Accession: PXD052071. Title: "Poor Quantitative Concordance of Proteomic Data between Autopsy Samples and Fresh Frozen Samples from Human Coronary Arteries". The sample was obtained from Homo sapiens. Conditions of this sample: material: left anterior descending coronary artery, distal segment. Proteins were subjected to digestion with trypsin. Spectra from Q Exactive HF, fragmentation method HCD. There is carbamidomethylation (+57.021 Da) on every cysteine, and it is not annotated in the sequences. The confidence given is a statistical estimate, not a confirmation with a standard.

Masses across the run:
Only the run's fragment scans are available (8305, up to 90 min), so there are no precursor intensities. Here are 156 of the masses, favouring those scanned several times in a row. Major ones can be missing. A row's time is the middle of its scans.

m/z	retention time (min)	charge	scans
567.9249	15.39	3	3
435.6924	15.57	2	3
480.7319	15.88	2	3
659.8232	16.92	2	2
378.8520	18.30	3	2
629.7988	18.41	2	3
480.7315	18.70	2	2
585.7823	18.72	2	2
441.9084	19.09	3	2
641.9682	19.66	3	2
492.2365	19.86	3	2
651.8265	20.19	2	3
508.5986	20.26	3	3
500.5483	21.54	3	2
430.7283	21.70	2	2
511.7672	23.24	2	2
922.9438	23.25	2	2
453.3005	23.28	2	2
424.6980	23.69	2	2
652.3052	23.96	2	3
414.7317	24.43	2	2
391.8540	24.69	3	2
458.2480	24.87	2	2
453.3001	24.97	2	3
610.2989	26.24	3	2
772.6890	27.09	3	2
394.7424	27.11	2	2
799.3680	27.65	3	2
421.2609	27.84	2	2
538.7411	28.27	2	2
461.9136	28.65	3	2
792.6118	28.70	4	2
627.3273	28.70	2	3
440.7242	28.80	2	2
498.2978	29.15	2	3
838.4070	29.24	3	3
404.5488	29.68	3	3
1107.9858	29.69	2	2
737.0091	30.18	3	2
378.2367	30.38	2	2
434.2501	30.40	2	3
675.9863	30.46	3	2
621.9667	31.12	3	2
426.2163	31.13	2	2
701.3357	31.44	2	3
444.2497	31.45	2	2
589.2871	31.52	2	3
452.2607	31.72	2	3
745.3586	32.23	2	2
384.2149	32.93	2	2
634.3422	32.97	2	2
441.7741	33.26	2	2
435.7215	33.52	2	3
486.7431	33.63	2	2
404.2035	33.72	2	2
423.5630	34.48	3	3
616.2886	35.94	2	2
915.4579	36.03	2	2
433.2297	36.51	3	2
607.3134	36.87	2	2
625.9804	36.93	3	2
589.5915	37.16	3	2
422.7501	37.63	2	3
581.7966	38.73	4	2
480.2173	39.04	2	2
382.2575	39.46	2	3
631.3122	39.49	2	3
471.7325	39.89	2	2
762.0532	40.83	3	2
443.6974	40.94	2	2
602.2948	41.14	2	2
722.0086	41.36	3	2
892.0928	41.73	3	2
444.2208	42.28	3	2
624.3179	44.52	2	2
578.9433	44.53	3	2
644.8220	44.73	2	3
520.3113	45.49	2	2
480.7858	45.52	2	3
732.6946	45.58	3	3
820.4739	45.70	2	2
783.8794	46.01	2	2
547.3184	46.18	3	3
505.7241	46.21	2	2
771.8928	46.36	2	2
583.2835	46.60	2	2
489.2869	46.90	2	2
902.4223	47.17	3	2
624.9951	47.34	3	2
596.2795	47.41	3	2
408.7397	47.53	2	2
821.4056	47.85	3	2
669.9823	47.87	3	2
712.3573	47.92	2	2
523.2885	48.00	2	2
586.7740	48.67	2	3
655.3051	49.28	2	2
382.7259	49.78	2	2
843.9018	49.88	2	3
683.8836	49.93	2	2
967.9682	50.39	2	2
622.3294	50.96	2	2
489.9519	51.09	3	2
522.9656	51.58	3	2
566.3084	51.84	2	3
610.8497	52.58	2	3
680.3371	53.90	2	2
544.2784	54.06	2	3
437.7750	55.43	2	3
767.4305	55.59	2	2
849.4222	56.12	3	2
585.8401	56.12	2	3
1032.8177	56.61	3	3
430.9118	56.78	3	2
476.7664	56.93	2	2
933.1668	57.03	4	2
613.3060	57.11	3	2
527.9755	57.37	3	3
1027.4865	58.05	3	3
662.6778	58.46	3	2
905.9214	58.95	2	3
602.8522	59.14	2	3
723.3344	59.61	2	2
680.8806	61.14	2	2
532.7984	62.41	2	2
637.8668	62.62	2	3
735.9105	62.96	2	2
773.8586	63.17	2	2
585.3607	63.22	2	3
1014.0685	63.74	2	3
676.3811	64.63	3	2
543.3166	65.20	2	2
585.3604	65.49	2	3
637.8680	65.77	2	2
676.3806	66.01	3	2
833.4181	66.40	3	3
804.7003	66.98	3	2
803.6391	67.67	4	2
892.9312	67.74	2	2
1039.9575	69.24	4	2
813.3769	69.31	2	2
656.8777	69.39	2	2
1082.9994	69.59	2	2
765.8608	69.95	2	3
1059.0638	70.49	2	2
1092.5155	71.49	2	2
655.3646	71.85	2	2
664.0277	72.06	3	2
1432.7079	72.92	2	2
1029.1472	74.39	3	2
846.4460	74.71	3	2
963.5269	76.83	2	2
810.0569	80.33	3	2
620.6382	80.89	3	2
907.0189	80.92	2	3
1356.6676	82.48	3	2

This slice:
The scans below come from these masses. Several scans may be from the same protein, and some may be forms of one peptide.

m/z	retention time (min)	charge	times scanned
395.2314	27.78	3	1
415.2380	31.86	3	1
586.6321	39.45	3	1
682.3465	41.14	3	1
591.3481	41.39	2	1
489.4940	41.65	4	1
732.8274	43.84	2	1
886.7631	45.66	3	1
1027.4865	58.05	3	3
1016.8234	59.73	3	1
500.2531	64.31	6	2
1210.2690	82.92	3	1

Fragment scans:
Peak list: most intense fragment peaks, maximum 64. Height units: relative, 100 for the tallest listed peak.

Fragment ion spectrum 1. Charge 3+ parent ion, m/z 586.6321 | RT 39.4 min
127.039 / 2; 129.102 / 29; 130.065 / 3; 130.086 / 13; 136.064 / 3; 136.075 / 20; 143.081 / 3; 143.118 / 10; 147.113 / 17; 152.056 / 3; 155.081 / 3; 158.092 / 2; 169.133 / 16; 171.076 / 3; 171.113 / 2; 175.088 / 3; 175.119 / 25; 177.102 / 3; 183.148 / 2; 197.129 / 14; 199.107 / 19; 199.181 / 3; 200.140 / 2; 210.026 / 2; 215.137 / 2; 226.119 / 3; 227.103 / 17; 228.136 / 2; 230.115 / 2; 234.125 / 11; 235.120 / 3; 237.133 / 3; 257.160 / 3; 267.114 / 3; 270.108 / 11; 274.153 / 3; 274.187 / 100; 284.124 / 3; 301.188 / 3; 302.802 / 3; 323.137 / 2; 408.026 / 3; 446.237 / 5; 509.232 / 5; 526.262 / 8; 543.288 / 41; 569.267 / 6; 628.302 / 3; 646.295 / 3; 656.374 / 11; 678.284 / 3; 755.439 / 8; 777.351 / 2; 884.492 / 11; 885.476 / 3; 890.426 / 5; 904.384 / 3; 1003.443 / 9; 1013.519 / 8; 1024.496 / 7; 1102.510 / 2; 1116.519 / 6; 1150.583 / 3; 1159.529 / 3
Candidates, best first:
#1 VPEGPGAHEEVLPGDVR [99%]
Source protein: Tenascin-X (TNXB, P22105)
Fragment annotation:
175.12,y1
274.19,y2
446.24,y4
543.29,y5
656.37,y6
755.44,y7
884.49,y8
1013.52,y9
1150.58,y10
197.13,b2
1003.44,b10
1102.51,b11
158.09,y1-17
257.16,y2-17
526.26,y5-17
169.13,a2
155.08,internal GP
199.11,internal PE-28
226.12,internal PGA
227.10,internal PE
270.11,internal PGD
284.12,internal PEG
509.23,internal PEGPGA

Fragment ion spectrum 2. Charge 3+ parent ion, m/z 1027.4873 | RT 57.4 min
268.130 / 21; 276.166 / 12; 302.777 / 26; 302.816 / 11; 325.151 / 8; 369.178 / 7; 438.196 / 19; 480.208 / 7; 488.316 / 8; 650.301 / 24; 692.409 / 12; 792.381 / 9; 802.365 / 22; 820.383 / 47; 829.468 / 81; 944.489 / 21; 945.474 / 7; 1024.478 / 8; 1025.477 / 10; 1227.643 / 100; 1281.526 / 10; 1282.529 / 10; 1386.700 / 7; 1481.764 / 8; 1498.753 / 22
Candidates, best first:
#1 GFP[Oxidation]GPP[Oxidation]GPDGLP[Oxidation]GSM[Oxidation]GPP[Oxidation]GTPSVDHGFLVTR [25%]
#2 GFP[Oxidation]GP[Oxidation]P[Oxidation]GPDGLP[Oxidation]GSMGPP[Oxidation]GTPSVDHGFLVTR [5%]
#3 other [70%]
The doubt is over which residue is modified.
Source protein: Collagen alpha-1(IV) chain (COL4A1, P02462), if the peptide is right
Fragment annotation (best match):
276.17,y2
488.32,y4
692.41,y6
829.47,y7
944.49,y8
1227.64,y11
1498.75,y14
1024.48,b11
1481.76,y14-17
268.13,internal P[Oxidation]GP
325.15,internal GPP[Oxidation]G
369.18,internal PP[Oxidation]GT
438.20,internal P[Oxidation]GPP[Oxidation]G
480.21,internal PP[Oxidation]GPD
1025.48,b11 M+1

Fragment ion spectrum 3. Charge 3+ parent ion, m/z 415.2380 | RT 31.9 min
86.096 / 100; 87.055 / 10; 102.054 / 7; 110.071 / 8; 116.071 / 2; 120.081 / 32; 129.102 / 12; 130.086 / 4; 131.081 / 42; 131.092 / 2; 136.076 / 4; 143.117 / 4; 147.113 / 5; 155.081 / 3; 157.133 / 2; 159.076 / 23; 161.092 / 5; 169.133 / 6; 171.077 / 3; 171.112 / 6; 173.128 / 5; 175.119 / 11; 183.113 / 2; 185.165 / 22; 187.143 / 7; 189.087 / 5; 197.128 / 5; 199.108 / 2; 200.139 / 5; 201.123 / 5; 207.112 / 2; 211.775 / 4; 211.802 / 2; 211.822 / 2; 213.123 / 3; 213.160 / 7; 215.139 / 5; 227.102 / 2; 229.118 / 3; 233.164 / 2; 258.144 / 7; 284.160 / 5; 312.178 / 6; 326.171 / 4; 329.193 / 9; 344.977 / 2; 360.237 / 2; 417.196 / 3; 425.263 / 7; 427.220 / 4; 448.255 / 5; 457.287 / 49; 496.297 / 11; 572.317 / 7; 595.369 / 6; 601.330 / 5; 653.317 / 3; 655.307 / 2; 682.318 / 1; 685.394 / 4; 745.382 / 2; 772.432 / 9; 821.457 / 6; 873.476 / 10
Candidates, best first:
#1 SAVITSLDPGRK [99%]
Source protein: Tenascin-X (TNXB, P22105)
Fragment annotation:
147.11,y1
360.24,y3
457.29,y4
572.32,y5
685.39,y6
772.43,y7
873.48,y8
159.08,b2
258.14,b3
129.10,y1-18
130.09,y1-17
131.08,a2
143.12,internal AV-28
155.08,internal PG
161.09,internal TS-28
171.08,internal TS-18
171.11,internal AV
173.13,internal SL-28
183.11,internal SL-18
185.17,internal VI-28
187.14,internal IT-28
189.09,internal TS
197.13,internal IT-18
201.12,internal SL
213.16,internal VI
215.14,internal IT
229.12,internal LD
326.17,internal LDP
417.20,internal TSLD
86.10,immonium L/I

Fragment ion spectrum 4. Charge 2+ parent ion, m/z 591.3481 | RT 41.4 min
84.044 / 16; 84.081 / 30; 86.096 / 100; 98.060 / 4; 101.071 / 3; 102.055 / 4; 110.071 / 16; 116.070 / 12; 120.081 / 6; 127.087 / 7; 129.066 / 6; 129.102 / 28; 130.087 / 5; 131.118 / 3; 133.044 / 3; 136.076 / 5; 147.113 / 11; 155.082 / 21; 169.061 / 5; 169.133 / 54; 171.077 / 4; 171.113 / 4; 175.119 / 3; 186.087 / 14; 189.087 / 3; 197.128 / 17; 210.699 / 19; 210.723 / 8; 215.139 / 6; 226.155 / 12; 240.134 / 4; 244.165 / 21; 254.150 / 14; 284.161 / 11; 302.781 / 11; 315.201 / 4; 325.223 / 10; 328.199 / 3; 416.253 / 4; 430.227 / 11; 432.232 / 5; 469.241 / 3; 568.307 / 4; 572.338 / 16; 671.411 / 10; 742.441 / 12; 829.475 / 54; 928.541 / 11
Candidates, best first:
#1 VGPVSAVGVTAPK [99%]
Source protein: Tenascin-X (TNXB, P22105)
Fragment annotation:
147.11,y1
244.17,y2
315.20,y3
416.25,y4
572.34,y6
671.41,y7
742.44,y8
829.48,y9
928.54,y10
254.15,b3
130.09,y1-17
129.10,a2
226.16,a3
284.16,internal PVS
84.08,immonium K-17

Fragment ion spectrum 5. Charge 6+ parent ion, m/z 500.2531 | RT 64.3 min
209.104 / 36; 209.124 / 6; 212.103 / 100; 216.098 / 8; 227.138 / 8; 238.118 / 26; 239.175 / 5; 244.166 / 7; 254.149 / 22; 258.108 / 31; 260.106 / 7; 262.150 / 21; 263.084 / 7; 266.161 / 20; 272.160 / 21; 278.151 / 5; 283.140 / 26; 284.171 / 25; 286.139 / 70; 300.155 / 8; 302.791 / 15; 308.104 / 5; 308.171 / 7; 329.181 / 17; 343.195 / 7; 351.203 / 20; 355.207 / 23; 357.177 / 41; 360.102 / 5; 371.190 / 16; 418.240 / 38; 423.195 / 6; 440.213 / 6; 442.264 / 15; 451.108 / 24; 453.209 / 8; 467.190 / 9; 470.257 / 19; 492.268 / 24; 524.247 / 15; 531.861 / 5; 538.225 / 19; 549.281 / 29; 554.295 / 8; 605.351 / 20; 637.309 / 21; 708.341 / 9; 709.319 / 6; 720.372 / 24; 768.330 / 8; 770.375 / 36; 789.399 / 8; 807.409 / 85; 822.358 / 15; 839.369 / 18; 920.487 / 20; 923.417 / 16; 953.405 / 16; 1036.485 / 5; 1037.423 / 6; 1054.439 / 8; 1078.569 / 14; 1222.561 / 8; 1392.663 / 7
Candidates, best first:
#1 VADALTNAVAHVDDMPNALSALSDLHAHK [90%]
Source protein: Hemoglobin subunit alpha (HBA1, P69905) (or a close relative)
Fragment annotation:
284.17,y2
355.21,y3
492.27,y4
605.35,y5
720.37,y6
807.41,y7
920.49,y8
1078.57,y10
286.14,b3
357.18,b4
470.26,b5
1392.66,b14
266.16,y2-18
789.40,y7-18
329.18,a4
442.26,a5
254.15,internal ALS-18
258.11,internal ADA
272.16,internal ALS
283.14,internal PNA
300.16,internal DAL
308.17,internal VAH
343.20,internal ALSA
371.19,internal ADAL
423.20,internal AHVD
453.21,internal SDLH
467.19,internal HVDD
554.30,internal PNALSA

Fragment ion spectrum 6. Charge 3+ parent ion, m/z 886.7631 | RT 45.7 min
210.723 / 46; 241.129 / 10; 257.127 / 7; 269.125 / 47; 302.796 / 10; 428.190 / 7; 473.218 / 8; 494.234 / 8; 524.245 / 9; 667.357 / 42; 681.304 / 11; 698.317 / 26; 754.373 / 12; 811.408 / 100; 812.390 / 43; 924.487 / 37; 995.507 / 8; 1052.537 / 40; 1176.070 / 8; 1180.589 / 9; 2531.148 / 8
Candidates, best first: unknown

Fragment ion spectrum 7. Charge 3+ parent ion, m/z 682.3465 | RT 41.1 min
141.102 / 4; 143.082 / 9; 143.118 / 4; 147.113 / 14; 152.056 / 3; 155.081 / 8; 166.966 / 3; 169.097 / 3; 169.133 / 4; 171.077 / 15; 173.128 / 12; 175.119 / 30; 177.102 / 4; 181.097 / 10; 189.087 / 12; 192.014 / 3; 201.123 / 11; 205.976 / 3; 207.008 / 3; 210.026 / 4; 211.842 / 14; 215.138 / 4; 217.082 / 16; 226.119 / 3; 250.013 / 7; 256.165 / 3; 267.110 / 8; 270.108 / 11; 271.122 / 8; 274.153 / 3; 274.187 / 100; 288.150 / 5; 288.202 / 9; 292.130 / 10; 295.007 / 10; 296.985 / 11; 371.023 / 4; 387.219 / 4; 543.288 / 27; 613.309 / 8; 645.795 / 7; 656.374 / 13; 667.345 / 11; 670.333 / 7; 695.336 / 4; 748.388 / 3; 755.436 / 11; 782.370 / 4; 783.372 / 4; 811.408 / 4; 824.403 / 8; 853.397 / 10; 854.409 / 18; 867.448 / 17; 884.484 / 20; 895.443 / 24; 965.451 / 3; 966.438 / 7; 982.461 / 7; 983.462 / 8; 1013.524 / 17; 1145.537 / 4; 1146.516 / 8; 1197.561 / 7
Relative to scan 1, the neutral mass is about 287.14 Da heavier. The peaks in common include scan 1's y1, y2, y5, y6, y7, y8 and y9.
Candidates, best first:
#1 MRVPEGPGAHEEVLPGDVR [99%]
Source protein: Tenascin-X (TNXB, P22105)
Fragment annotation:
175.12,y1
274.19,y2
543.29,y5
656.37,y6
755.44,y7
884.48,y8
1013.52,y9
288.15,b2
387.22,b3
613.31,b5
670.33,b6
824.40,b8
895.44,b9
645.80,b12(2+)
695.34,b13(2+)
867.45,y8-17
271.12,b2-17
155.08,internal GP
226.12,internal PGA
267.11,internal HE
270.11,internal PGD

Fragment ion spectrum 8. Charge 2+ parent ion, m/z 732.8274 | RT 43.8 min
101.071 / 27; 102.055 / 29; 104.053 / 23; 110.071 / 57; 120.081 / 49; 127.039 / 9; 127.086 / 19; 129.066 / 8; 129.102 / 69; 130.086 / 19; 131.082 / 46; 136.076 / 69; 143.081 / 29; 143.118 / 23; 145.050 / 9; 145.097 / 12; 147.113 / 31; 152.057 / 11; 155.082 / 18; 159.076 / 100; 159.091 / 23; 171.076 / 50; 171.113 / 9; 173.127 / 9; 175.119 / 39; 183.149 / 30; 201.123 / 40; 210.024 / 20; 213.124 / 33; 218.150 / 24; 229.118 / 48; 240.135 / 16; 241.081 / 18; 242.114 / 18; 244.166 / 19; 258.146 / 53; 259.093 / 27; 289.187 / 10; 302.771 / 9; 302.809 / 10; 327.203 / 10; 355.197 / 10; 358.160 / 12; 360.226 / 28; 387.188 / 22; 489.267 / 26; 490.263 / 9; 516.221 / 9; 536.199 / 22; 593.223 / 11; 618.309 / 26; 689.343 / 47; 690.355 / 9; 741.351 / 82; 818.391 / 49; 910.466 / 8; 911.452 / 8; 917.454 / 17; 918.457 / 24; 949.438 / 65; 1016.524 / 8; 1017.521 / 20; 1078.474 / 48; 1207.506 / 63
Candidates, best first:
#1 SAVEEMEAEEAAAK [99%]
Source protein: Dickkopf-related protein 3 (DKK3, Q9UBP4)
Fragment annotation:
147.11,y1
218.15,y2
289.19,y3
360.23,y4
489.27,y5
618.31,y6
689.34,y7
818.39,y8
949.44,y9
1078.47,y10
1207.51,y11
159.08,b2
258.15,b3
387.19,b4
129.10,y1-18
130.09,y1-17
201.12,y2-17
240.14,b3-18
131.08,a2
143.08,internal AA
143.12,internal AV-28
171.11,internal AV
229.12,internal VE
241.08,internal EE-18
259.09,internal EE
358.16,internal VEE
102.06,immonium E
104.05,immonium M

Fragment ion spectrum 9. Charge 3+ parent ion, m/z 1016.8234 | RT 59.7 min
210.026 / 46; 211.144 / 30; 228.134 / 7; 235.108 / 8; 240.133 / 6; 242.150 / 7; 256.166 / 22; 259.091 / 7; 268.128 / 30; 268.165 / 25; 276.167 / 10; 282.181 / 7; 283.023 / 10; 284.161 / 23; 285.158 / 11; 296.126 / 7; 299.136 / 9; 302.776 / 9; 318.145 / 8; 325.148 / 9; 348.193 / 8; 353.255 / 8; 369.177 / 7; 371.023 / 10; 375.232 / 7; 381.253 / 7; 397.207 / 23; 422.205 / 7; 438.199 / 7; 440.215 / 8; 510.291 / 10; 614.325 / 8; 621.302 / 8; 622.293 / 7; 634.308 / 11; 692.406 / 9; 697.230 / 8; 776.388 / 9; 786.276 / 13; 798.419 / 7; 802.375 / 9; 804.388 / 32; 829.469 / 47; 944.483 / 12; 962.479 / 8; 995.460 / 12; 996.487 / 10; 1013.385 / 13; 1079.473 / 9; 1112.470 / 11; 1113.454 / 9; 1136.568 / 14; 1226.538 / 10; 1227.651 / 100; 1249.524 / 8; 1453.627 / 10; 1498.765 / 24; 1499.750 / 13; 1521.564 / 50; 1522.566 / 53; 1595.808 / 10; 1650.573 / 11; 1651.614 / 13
Candidates, best first:
#1 GFP[Oxidation]GPP[Oxidation]GPDGLPGSMGPP[Oxidation]GTPSVDHGFLVTR [15%]
#2 GFP[Oxidation]GPPGPDGLP[Oxidation]GSMGPP[Oxidation]GTPSVDHGFLVTR [15%]
#3 other [70%]
The doubt is over which residue is modified.
Source protein: Collagen alpha-1(IV) chain (COL4A1, P02462), if the peptide is right
Fragment annotation (best match):
276.17,y2
375.23,y3
692.41,y6
829.47,y7
944.48,y8
1227.65,y11
614.33,y11(2+)
1498.77,y14
1595.81,y15
798.42,y15(2+)
318.15,b3
1453.63,b16
268.13,internal P[Oxidation]GP
268.17,internal GLP
284.16,internal PSV
325.15,internal GPP[Oxidation]G
369.18,internal PP[Oxidation]GT
438.20,internal P[Oxidation]GPP[Oxidation]G

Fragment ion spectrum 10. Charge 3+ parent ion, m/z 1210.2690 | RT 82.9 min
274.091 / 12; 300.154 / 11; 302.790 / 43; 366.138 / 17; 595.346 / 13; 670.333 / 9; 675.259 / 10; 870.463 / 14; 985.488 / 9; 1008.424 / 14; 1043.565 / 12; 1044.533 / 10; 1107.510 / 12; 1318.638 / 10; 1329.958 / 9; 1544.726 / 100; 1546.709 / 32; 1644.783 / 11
Candidates, best first:
#1 LGELTVTDITPDSVGLSWTVPEGEFDSFVVQYK [60%]
#2 other [40%]
Source protein: Tenascin-X (TNXB, P22105), if the peptide is right
Fragment annotation:
870.46,y7
985.49,y8
1318.64,y11
1544.73,y13
300.15,b3
1043.57,b10
595.35,b6-18
675.26,internal PEGEFD

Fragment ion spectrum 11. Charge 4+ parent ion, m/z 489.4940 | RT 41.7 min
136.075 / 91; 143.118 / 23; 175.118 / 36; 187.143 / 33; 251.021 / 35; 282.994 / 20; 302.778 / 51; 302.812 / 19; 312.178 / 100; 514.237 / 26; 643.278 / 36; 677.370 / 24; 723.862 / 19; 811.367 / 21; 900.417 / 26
Candidates, best first:
#1 IGGDRNDITLSGLESDHR [90%]
Source protein: Tenascin-X (TNXB, P22105)
Fragment annotation:
175.12,y1
312.18,y2
514.24,y4
643.28,y5
900.42,y8
143.12,a2

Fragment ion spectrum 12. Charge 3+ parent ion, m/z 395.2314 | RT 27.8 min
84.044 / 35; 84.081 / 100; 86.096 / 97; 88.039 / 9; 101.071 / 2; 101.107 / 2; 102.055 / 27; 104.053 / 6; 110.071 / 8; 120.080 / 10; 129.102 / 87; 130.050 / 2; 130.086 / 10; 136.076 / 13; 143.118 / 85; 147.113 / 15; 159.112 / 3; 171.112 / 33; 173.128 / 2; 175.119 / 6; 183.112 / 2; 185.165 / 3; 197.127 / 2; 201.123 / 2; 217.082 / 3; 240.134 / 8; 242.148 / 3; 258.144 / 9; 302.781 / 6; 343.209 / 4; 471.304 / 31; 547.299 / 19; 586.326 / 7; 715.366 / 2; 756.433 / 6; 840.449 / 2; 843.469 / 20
Candidates, best first:
#1 AVAVSGLDPARK [99%]
Source protein: Tenascin-X (TNXB, P22105)
Fragment annotation:
147.11,y1
471.30,y4
586.33,y5
756.43,y7
843.47,y8
171.11,b2
242.15,b3
129.10,y1-18
130.09,y1-17
143.12,a2
240.13,internal AVS-18
258.14,internal AVS
84.08,immonium K-17
86.10,immonium L/I
88.04,immonium D
101.11,immonium K

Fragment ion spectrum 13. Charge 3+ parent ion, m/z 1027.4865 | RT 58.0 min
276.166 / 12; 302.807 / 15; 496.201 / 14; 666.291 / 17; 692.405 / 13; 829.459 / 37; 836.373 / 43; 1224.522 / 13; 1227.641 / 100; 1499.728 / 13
Candidates, best first:
#1 GFP[Oxidation]GP[Oxidation]P[Oxidation]GPDGLPGSM[Oxidation]GPP[Oxidation]GTPSVDHGFLVTR [5%]
#2 GFP[Oxidation]GPP[Oxidation]GP[Oxidation]DGLPGSM[Oxidation]GPP[Oxidation]GTPSVDHGFLVTR [5%]
#3 GFP[Oxidation]GP[Oxidation]P[Oxidation]GPDGLP[Oxidation]GSM[Oxidation]GPPGTPSVDHGFLVTR [5%]
#4 GFP[Oxidation]GPP[Oxidation]GP[Oxidation]DGLP[Oxidation]GSM[Oxidation]GPPGTPSVDHGFLVTR [5%]
#5 other [80%]
The doubt is over which residue is modified.
Source protein: Collagen alpha-1(IV) chain (COL4A1, P02462), if the peptide is right
Fragment annotation (best match):
276.17,y2
692.41,y6
829.46,y7
1227.64,y11
496.20,internal P[Oxidation]P[Oxidation]GPD

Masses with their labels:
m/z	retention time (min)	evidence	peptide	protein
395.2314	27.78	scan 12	AVAVSGLDPARK	TNXB
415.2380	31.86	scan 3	SAVITSLDPGRK	TNXB
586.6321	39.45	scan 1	VPEGPGAHEEVLPGDVR	TNXB
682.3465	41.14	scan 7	MRVPEGPGAHEEVLPGDVR	TNXB
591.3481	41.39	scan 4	VGPVSAVGVTAPK	TNXB
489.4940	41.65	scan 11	IGGDRNDITLSGLESDHR	TNXB
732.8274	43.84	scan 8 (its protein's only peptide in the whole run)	SAVEEMEAEEAAAK	DKK3 (rests on one peptide)
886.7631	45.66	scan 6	unassigned	-
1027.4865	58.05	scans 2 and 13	GFP[Oxidation]GPP[Oxidation]GPDGLP[Oxidation]GSM[Oxidation]GPP[Oxidation]GTPSVDHGFLVTR (only a guess)	COL4A1, if the peptide is right
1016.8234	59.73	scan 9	GFP[Oxidation]GPP[Oxidation]GPDGLPGSMGPP[Oxidation]GTPSVDHGFLVTR (only a guess)	COL4A1, if the peptide is right
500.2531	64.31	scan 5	VADALTNAVAHVDDMPNALSALSDLHAHK	HBA1 (or a close relative)
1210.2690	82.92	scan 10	LGELTVTDITPDSVGLSWTVPEGEFDSFVVQYK (uncertain)	TNXB, if the peptide is right

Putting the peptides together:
- Scans 1, 3, 4, 7, 11 and 12: 6 peptides of Tenascin-X (TNXB, P22105). These scans cover residues 995-1013, 1114-1125, 1927-1944, 3029-3041 and 3314-3325 of its 4244 residues. Scan 10 may belong here too.